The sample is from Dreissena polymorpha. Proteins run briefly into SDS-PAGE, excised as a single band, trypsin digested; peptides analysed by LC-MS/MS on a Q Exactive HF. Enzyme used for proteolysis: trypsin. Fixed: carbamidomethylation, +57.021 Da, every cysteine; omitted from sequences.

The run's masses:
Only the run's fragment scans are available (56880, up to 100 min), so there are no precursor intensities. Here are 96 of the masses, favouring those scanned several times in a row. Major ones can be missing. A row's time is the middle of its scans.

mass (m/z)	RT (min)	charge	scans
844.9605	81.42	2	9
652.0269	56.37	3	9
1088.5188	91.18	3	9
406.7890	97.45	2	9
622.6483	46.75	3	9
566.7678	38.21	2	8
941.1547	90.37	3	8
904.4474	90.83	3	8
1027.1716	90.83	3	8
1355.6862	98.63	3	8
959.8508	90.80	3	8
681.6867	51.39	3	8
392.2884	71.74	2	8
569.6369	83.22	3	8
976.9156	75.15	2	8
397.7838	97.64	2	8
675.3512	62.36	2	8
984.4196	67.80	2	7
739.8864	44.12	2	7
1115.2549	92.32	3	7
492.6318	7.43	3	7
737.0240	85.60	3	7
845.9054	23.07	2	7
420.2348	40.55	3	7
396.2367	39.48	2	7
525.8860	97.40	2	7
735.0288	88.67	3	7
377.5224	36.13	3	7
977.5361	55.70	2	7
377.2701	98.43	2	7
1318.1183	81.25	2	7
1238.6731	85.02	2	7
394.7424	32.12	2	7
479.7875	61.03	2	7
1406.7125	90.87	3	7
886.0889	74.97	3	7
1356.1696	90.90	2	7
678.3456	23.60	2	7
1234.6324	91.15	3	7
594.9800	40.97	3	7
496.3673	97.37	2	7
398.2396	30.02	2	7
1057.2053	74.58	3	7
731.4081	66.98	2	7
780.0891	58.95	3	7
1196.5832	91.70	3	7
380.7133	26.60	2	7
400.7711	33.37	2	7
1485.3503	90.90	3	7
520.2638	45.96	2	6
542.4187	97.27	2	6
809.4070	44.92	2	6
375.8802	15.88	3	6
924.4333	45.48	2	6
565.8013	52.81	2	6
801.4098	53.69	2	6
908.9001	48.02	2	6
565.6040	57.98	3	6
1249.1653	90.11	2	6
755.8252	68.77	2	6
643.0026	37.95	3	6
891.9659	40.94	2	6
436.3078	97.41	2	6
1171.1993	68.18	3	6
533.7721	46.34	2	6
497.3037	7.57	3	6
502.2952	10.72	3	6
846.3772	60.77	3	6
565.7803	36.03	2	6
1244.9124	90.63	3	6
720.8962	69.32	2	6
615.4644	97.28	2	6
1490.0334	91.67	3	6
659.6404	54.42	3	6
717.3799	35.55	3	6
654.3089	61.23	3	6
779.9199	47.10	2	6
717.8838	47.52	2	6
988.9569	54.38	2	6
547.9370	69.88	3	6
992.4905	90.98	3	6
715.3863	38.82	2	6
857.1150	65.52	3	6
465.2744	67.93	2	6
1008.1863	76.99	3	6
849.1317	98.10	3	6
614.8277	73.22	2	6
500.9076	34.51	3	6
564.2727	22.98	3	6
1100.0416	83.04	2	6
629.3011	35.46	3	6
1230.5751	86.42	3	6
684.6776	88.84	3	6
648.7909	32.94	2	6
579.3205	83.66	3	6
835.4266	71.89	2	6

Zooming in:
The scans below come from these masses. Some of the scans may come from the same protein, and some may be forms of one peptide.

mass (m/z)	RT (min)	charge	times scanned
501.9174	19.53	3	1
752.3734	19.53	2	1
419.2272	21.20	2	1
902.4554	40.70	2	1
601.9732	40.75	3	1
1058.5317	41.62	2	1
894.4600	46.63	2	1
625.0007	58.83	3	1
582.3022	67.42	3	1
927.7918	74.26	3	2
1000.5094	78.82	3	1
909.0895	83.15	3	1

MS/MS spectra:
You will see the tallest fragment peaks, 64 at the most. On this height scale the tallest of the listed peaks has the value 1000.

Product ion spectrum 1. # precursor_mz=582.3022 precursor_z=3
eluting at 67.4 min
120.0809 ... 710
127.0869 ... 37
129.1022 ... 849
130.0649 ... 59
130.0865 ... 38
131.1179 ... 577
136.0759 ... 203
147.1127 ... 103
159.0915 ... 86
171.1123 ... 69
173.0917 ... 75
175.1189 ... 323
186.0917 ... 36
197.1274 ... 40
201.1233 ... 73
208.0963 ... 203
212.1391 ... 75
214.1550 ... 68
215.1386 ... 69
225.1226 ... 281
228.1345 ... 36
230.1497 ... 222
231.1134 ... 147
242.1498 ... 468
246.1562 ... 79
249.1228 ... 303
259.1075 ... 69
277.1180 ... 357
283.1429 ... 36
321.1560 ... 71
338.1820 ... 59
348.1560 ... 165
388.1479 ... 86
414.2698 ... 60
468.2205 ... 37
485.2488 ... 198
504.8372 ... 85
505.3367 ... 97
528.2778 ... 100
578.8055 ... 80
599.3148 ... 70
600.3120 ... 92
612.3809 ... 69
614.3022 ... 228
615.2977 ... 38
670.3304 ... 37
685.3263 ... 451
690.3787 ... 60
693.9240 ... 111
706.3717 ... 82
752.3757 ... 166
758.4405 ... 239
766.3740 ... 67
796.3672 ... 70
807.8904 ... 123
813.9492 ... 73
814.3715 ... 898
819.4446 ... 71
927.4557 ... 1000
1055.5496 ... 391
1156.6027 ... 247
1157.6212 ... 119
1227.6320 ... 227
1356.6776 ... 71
Interpreted peaks: 175.1189 y1 +R, 338.1820 y2 +Y, 485.2488 y3 +F, 685.3263 y5 +AE, 814.3715 y6 +E, 927.4557 y7 +I, 1055.5496 y8 +K, 528.2778 y8^2, 1156.6027 y9 +T, 578.8055 y9^2, 1227.6320 y10 +A, 1356.6776 y11 +E, 752.3757 y12^2 +F, 242.1498 b2 +LQ, 321.1560 y2-17, 468.2205 y3-17, 796.3672 y6-18, 670.3304 y11-17^2, 807.8904 y13-17^2, 225.1226 b2-17, 214.1550 a2, 173.0917 internal AT, 212.1391 internal TK-18, 230.1497 internal TK, 249.1228 internal FE-28, 259.1075 internal FE-18, 277.1180 internal FE, 348.1560 internal FEA, 414.2698 internal ATKI, 120.0809 imm. F, 136.0759 imm. Y
Candidate: LQFEATKIEAEFYR (99%)

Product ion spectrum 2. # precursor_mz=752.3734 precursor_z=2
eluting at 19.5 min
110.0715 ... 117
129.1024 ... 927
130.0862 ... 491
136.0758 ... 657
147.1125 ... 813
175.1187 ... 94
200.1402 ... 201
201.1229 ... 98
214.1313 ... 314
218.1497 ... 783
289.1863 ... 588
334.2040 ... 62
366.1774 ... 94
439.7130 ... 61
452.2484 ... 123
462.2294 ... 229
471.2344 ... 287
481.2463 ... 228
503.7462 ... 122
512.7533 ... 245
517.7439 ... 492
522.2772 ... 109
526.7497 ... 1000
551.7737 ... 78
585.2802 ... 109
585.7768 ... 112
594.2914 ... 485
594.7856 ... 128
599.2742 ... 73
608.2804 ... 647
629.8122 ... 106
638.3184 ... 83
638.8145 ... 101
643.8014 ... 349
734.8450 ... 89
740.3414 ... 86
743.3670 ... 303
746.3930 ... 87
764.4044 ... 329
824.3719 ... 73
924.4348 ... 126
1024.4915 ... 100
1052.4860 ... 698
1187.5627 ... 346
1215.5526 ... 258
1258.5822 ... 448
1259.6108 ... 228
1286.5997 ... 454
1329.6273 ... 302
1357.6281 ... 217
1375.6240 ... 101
Interpreted peaks: 147.1125 y1 +K, 218.1497 y2 +A, 289.1863 y3 +A, 452.2484 y4 +Y, 740.3414 y6 +CQ, 638.3184 y10^2, 366.1774 b3 +EVH, 522.2772 b4 +R, 764.4044 b6 +LE, 924.4348 b7 +C, 1052.4860 b8 +Q, 526.7497 b8^2, 1215.5526 b9 +Y, 608.2804 b9^2, 1286.5997 b10 +A, 643.8014 b10^2, 1357.6281 b11 +A, 129.1024 y1-18, 130.0862 y1-17, 200.1402 y2-18, 746.3930 b6-18, 517.7439 b8-18^2, 599.2742 b9-18^2, 201.1229 a2, 1024.4915 a8, 1187.5627 a9, 1329.6273 a11, 743.3670 precursor-18^2, 110.0715 imm. H, 136.0758 imm. Y, 638.8145 y10^2 13C
Candidate: EVHRLECQYAAK (99%)

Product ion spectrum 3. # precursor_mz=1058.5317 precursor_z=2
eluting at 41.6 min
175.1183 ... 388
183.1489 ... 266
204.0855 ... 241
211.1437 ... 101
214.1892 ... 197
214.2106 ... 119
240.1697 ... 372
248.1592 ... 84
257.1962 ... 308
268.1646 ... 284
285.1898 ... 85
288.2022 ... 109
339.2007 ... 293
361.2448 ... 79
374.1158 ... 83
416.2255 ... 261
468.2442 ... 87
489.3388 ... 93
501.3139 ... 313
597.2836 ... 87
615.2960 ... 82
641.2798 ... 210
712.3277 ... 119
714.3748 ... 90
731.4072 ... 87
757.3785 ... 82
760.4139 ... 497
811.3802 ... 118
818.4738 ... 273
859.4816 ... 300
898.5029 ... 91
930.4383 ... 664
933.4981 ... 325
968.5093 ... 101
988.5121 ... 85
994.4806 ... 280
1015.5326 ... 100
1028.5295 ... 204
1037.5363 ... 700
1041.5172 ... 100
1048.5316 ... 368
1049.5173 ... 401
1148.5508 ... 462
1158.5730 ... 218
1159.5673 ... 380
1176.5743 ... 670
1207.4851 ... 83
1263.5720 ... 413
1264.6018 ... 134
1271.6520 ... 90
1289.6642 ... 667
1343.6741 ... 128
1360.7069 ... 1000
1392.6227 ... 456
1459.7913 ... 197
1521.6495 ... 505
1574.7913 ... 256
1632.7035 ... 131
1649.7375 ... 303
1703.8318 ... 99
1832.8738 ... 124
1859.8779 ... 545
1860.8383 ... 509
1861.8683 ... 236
Interpreted peaks: 175.1183 y1 +R, 288.2022 y2 +L, 501.3139 y4 +NV, 760.4139 y6 +CV, 859.4816 y7 +V, 988.5121 y8 +E, 1148.5508 y9 +C, 1263.5720 y10 +D, 1392.6227 y11 +E, 1521.6495 y12 +E, 1649.7375 y13 +Q, 1859.8779 y15 +PL, 930.4383 y15^2, 994.4806 y16^2 +K, 257.1962 b2 +KK, 968.5093 b8, 1632.7035 y13-17, 240.1697 b2-17, 1049.5173 precursor-18^2, 339.2007 internal PLQ, 374.1158 internal EED, 468.2442 internal PLQE, 597.2836 internal PLQEE
Candidate: KKPLQEEDCEVCVNVLR (99%)

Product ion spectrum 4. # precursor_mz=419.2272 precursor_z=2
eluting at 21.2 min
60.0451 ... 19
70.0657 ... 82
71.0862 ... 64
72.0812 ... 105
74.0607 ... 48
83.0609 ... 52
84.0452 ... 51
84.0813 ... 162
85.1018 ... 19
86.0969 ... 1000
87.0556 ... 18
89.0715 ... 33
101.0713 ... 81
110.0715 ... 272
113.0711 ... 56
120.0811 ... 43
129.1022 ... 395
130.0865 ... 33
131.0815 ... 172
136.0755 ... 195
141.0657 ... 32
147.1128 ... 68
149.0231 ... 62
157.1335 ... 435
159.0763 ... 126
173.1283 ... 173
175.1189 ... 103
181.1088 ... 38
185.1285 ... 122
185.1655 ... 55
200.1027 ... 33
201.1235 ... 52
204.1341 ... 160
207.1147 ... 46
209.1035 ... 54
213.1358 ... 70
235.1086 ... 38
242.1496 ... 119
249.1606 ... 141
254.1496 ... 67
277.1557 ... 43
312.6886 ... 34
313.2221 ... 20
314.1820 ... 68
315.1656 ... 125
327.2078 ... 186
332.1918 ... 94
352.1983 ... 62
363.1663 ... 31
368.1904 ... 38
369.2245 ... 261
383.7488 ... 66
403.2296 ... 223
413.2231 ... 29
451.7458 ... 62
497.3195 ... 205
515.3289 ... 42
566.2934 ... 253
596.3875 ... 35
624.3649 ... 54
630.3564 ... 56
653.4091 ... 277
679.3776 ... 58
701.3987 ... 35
Interpreted peaks: 147.1128 y1 +K, 204.1341 y2 +G, 332.1918 y3 +Q, 403.2296 y4 +A, 566.2934 y5 +Y, 679.3776 y6 +L, 159.0763 b2 +AS, 129.1022 y1-18, 130.0865 y1-17, 314.1820 y3-18, 315.1656 y3-17, 141.0657 b2-18, 254.1496 b3-18, 131.0815 a2, 363.1663 internal YAQ, 60.0451 imm. S, 84.0452 imm. Q-17, 84.0813 imm. K-17, 86.0969 imm. L/I, 101.0713 imm. Q, 136.0755 imm. Y
Candidate: ASLYAQGK (99%)

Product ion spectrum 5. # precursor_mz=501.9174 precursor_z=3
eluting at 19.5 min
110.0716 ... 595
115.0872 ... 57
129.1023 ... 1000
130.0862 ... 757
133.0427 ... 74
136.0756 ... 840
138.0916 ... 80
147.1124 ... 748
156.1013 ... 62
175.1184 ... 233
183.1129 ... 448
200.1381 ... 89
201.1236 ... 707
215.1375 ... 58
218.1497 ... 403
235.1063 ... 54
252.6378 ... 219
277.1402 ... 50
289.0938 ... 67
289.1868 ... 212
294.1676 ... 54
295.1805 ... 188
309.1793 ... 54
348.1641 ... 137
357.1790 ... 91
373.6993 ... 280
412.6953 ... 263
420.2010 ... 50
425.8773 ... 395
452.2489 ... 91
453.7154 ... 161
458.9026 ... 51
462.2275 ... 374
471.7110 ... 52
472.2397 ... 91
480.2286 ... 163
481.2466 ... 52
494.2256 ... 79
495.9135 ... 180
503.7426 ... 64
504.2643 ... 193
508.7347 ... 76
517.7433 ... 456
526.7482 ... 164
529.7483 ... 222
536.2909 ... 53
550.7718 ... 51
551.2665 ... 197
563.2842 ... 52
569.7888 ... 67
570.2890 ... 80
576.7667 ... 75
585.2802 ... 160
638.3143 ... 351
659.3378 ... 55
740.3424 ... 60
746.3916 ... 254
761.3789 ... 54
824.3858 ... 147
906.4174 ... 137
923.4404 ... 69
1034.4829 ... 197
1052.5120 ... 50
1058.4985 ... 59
Same neutral mass as scan 2, at another charge and at about the same time. The peaks in common include scan 2's b8^2, y1, y2, y3, y4, y6 and y10^2.
Interpreted peaks: 147.1124 y1 +K, 218.1497 y2 +A, 289.1868 y3 +A, 452.2489 y4 +Y, 740.3424 y6 +CQ, 569.7888 y9^2 +RLE, 638.3143 y10^2 +H, 425.8773 y10^3, 458.9026 y11^3 +V, 526.7482 b8^2, 129.1023 y1-18, 130.0862 y1-17, 200.1381 y2-18, 563.2842 y5-17, 348.1641 b3-18, 504.2643 b4-18, 252.6378 b4-18^2, 309.1793 b5-18^2, 746.3916 b6-18, 373.6993 b6-18^2, 906.4174 b7-18, 453.7154 b7-18^2, 1034.4829 b8-18, 517.7433 b8-18^2, 201.1236 a2, 495.9135 precursor-18^3, 235.1063 internal YA, 289.0938 internal CQ, 294.1676 internal HR, 536.2909 internal HRLE, 110.0716 imm. H, 133.0427 imm. C(cam), 136.0756 imm. Y, 570.2890 y9^2 13C
Candidate: EVHRLECQYAAK (99%)

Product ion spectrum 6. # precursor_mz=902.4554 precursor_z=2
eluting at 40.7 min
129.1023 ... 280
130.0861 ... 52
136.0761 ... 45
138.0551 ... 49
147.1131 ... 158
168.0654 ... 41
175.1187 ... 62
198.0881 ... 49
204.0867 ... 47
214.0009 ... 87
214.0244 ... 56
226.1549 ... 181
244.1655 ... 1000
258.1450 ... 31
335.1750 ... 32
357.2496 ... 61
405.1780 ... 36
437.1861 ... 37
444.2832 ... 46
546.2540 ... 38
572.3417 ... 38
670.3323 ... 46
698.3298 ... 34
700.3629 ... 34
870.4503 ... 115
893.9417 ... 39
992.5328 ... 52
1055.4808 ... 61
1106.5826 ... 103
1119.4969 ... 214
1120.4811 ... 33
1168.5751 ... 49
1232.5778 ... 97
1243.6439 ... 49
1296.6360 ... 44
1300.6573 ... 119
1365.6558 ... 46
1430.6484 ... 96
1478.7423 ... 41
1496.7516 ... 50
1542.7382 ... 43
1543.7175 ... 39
Interpreted peaks: 147.1131 y1 +K, 244.1655 y2 +P, 357.2496 y3 +L, 444.2832 y4 +S, 572.3417 y5 +Q, 992.5328 y9, 1106.5826 y10 +N, 1243.6439 y11 +H, 1300.6573 y12 +G, 700.3629 y13^2 +V, 258.1450 b3 +LGS, 405.1780 b4 +M(ox), 698.3298 b7 +VGH, 1119.4969 b11, 1232.5778 b12 +I, 129.1023 y1-18, 130.0861 y1-17, 226.1549 y2-18, 1168.5751 b12-64, 1296.6360 b13-64, 1430.6484 b14-17, 1496.7516 b15-64, 1542.7382 b15-18, 1543.7175 b15-17, 670.3323 a7, 893.9417 precursor-17^2, 136.0761 imm. Y
Candidate: LGSM(ox)VGHNSGYIQSLPK (99%)

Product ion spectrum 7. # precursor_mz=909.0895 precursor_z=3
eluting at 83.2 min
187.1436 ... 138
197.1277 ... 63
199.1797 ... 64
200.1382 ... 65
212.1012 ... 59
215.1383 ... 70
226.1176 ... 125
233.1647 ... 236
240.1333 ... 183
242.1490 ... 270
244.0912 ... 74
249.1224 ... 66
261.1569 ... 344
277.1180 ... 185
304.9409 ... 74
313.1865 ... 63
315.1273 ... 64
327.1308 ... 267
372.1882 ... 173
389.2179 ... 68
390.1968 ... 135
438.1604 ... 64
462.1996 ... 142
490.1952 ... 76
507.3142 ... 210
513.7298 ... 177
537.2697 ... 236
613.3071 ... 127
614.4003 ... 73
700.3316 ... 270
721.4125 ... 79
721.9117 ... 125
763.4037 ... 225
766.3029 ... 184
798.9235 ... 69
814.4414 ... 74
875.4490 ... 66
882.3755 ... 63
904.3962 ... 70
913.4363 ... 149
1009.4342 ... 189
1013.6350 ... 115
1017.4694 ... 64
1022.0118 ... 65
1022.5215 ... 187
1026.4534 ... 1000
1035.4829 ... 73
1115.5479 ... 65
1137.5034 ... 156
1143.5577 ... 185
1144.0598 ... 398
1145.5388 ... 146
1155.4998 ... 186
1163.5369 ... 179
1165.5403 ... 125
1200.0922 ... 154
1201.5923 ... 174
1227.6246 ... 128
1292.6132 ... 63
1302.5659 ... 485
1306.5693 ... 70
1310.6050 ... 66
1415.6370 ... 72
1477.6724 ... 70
Interpreted peaks: 261.1569 y2 +NK, 390.1968 y3 +E, 537.2697 y4 +F, 700.3316 y5 +Y, 1026.4534 y8 +PND, 513.7298 y8^2, 1155.4998 y9 +E, 1302.5659 y10 +F, 1415.6370 y11 +I, 1035.4829 b9, 1163.5369 b10 +Q, 1310.6050 b11 +F, 372.1882 y3-18, 1009.4342 y8-17, 1137.5034 y9-18, 240.1333 b2-18, 904.3962 b8-18, 1017.4694 b9-18, 1145.5388 b10-18, 1292.6132 b11-18, 187.1436 internal TL-28, 197.1277 internal TL-18, 212.1012 internal PN, 215.1383 internal TL, 242.1490 internal LQ, 244.0912 internal EN, 249.1224 internal FT, 277.1180 internal FE, 327.1308 internal PND, 389.2179 internal LQF, 490.1952 internal PNDY, 766.3029 internal PNDYFE
Candidate: EKDPM(ox)GFTLQFIFEPNDYFENK (90%)

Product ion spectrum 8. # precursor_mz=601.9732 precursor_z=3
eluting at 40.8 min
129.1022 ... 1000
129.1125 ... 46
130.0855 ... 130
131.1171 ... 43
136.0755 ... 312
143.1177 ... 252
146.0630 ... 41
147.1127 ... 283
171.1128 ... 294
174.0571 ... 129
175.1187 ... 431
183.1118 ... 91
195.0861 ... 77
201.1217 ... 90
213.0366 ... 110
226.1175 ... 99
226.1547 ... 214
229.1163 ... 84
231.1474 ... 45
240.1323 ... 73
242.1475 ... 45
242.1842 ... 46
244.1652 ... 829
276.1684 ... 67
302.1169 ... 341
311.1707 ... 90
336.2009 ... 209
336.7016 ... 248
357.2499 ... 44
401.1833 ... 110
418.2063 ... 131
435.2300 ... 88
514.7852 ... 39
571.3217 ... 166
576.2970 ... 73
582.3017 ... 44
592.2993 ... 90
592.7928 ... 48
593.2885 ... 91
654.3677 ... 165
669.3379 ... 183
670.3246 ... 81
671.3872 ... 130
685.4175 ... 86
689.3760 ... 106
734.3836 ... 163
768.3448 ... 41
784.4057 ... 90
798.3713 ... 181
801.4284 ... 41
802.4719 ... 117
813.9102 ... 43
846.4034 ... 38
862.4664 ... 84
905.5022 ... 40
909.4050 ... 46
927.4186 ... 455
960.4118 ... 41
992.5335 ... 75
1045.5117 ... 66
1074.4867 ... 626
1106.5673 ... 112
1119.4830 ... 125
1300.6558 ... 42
Same neutral mass as scan 6, at another charge and at about the same time. The peaks in common include scan 6's b11, y1, y2, y3, y9, y10 and y12.
Interpreted peaks: 147.1127 y1 +K, 244.1652 y2 +P, 357.2499 y3 +L, 685.4175 y6 +IQS, 905.5022 y8 +GY, 992.5335 y9 +S, 1106.5673 y10 +N, 1300.6558 y12 +GH, 171.1128 b2 +LG, 1119.4830 b11, 129.1022 y1-18, 130.0855 y1-17, 226.1547 y2-18, 240.1323 b3-18, 143.1177 a2, 136.0755 imm. Y
Candidate: LGSM(ox)VGHNSGYIQSLPK (99%)

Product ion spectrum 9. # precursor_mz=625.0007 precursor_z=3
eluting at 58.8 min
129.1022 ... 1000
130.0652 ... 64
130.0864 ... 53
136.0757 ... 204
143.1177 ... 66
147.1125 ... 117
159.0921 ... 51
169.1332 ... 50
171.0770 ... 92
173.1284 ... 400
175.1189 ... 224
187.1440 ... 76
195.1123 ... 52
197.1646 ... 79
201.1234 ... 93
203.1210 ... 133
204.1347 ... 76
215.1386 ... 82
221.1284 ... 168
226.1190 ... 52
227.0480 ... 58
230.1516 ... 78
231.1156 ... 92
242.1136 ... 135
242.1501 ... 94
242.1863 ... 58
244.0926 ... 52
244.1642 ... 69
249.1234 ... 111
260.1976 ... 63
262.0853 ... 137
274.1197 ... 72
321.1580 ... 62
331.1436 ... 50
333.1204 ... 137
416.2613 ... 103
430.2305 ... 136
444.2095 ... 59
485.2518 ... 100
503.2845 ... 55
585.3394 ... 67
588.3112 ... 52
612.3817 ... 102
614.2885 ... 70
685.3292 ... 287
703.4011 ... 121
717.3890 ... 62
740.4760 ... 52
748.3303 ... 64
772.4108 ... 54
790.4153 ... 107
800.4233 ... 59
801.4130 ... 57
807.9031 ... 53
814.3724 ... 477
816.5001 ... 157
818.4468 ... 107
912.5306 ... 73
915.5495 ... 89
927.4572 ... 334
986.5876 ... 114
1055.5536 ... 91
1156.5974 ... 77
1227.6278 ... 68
Compared with scan 1, the neutral mass is about 128.10 Da heavier. Shared peaks include scan 1's y1, y3, y5, y6, y7, y8, y9 and y10.
Interpreted peaks: 175.1189 y1 +R, 485.2518 y3 +FY, 614.2885 y4 +E, 685.3292 y5 +A, 814.3724 y6 +E, 927.4572 y7 +I, 1055.5536 y8 +K, 1156.5974 y9 +T, 1227.6278 y10 +A, 242.1863 b2 +KL, 717.3890 b6, 818.4468 b7 +T, 321.1580 y2-17, 807.9031 y13-17^2, 800.4233 b7-18, 801.4130 b7-17, 430.2305 internal EATK, 136.0757 imm. Y
Candidate: KLQFEATKIEAEFYR (99%)

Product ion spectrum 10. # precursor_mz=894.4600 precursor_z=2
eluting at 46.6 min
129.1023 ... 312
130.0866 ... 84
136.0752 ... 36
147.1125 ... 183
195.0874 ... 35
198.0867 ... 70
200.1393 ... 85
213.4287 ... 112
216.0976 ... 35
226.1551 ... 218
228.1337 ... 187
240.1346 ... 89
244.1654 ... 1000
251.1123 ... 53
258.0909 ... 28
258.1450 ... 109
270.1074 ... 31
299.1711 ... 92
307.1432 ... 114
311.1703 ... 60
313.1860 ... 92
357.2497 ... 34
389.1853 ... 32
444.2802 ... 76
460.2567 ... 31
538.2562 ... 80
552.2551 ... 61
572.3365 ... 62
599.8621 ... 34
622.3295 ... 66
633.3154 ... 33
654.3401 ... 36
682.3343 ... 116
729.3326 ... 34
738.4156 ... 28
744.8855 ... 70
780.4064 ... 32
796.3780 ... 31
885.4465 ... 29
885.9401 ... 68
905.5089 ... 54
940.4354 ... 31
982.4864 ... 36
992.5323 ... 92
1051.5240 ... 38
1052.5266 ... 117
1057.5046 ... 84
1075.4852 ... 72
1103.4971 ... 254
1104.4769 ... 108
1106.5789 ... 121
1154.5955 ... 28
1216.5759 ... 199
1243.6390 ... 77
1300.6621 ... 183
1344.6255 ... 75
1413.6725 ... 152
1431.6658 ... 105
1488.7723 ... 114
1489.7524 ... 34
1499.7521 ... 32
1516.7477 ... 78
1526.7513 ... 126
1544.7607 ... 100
Relative to scan 6, the neutral mass is about 15.99 Da lighter. Shared peaks include scan 6's y2, y3, y4, y5, y9, y10, y11 and y12. Shifted by that mass: scan 6's b4 to 389.1853, b7 to 682.3343, b11 to 1103.4971, b12 to 1216.5759.
Interpreted peaks: 147.1125 y1 +K, 244.1654 y2 +P, 357.2497 y3 +L, 444.2802 y4 +S, 572.3365 y5 +Q, 905.5089 y8 +GYI, 992.5323 y9 +S, 1106.5789 y10 +N, 1243.6390 y11 +H, 622.3295 y11^2, 1300.6621 y12 +G, 258.1450 b3 +LGS, 389.1853 b4 +M, 682.3343 b7 +VGH, 796.3780 b8 +N, 940.4354 b10 +SG, 1103.4971 b11 +Y, 552.2551 b11^2, 1216.5759 b12 +I, 1344.6255 b13 +Q, 1431.6658 b14 +S, 1544.7607 b15 +L, 129.1023 y1-18, 130.0866 y1-17, 226.1551 y2-18, 240.1346 b3-18, 1413.6725 b14-18, 1526.7513 b15-18, 654.3401 a7, 1516.7477 a15, 885.4465 precursor-18^2, 885.9401 precursor-17^2, 195.0874 internal GH, 198.0867 internal QS-18, 216.0976 internal QS, 136.0752 imm. Y
Candidate: LGSMVGHNSGYIQSLPK (99%)

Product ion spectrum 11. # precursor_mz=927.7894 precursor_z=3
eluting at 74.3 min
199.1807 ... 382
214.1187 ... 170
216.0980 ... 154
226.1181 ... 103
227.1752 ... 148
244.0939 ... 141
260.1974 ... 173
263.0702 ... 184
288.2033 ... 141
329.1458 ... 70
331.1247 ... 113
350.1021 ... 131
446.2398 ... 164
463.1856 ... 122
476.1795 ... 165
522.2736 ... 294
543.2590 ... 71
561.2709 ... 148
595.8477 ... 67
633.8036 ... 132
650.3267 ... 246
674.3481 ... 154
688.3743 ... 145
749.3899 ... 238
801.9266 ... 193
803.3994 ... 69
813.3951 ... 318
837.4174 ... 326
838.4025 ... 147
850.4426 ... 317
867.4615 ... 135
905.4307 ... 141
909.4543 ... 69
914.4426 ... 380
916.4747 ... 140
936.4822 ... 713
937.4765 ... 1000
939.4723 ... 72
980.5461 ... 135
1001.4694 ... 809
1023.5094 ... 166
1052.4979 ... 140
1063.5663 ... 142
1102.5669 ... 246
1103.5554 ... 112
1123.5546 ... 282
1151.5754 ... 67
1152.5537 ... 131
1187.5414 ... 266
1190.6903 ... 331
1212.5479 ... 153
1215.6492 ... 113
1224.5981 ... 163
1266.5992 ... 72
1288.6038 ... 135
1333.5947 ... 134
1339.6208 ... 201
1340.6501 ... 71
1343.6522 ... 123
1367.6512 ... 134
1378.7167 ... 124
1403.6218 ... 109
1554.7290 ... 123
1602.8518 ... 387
Interpreted peaks: 260.1974 y2 +IK, 867.4615 y7, 980.5461 y8 +L, 1190.6903 y10 +PI, 595.8477 y10^2, 1602.8518 y14, 801.9266 y14^2, 214.1187 b2 +NV, 329.1458 b3 +D, 476.1795 b4 +M(ox), 850.4426 y7-17
Candidate: NVDM(ox)LSDM(ox)IQPADEPILNHLQDIK (90%)

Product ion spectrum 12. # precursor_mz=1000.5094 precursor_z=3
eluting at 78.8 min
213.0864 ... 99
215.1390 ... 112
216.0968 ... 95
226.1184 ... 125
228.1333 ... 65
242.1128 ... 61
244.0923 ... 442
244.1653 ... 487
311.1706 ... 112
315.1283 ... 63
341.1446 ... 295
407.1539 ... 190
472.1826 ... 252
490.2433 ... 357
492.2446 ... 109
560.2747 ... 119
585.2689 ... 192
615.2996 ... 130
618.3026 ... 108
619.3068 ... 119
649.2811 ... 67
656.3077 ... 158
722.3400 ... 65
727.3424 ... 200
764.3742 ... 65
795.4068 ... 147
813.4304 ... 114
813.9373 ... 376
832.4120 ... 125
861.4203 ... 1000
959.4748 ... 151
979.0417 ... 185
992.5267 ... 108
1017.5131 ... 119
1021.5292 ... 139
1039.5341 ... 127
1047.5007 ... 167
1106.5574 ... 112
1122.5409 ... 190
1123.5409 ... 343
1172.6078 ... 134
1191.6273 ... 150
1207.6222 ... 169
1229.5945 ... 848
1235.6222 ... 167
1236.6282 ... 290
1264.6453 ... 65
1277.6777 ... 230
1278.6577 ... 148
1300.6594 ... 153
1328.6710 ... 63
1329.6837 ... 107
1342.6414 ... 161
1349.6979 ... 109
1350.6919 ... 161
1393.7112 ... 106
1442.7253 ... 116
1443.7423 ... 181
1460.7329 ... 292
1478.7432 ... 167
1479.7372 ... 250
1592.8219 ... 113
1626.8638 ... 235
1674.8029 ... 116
Interpreted peaks: 244.1653 y2 +PK, 992.5267 y9, 1300.6594 y12 +GHN, 1674.8029 y16, 1207.6222 y23^2, 1329.6837 y25^2 +ML, 1393.7112 y26^2 +Q, 213.0864 b2 +DP, 341.1446 b3 +Q, 472.1826 b4 +M, 585.2689 b5 +L, 656.3077 b6 +A, 727.3424 b7 +A, 1047.5007 b20^2, 492.2446 internal YIQS
Candidate: DPQMLAALQDKLGSMVGHNSGYIQSLPK picked at isotope +1 (90%)

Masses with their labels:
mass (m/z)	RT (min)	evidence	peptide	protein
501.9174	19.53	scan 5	EVHRLECQYAAK	Nucleosome assembly protein 1-like 1 (A0A9D4RQ98)
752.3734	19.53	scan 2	EVHRLECQYAAK	Nucleosome assembly protein 1-like 1 (A0A9D4RQ98)
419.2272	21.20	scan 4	ASLYAQGK	60S ribosomal protein L44 (A0A9D4CYG6)
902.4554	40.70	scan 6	LGSM(ox)VGHNSGYIQSLPK	Nucleosome assembly protein 1-like 1 (A0A9D4RQ98)
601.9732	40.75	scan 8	LGSM(ox)VGHNSGYIQSLPK	Nucleosome assembly protein 1-like 1 (A0A9D4RQ98)
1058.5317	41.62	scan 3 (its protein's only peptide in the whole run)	KKPLQEEDCEVCVNVLR	Mesencephalic astrocyte-derived neurotrophic factor homolog (A0A9D4MNK8) (rests on one peptide)
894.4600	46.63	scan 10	LGSMVGHNSGYIQSLPK	Nucleosome assembly protein 1-like 1 (A0A9D4RQ98)
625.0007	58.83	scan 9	KLQFEATKIEAEFYR	Nucleosome assembly protein 1-like 1 (A0A9D4RQ98)
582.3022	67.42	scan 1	LQFEATKIEAEFYR	Nucleosome assembly protein 1-like 1 (A0A9D4RQ98)
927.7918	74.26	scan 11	NVDM(ox)LSDM(ox)IQPADEPILNHLQDIK	Nucleosome assembly protein 1-like 1 (A0A9D4RQ98)
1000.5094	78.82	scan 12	DPQMLAALQDKLGSMVGHNSGYIQSLPK picked at isotope +1	Nucleosome assembly protein 1-like 1 (A0A9D4RQ98)
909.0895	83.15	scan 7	EKDPM(ox)GFTLQFIFEPNDYFENK	Nucleosome assembly protein 1-like 1 (A0A9D4RQ98)

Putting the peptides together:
- Scans 1, 2, 5, 6, 7, 8, 9, 10, 11 and 12: 7 peptides of Nucleosome assembly protein 1-like 1 (DPMN_000797, A0A9D4RQ98). These scans cover residues 46-73, 84-110, 199-222 and 227-248 of its 409 residues.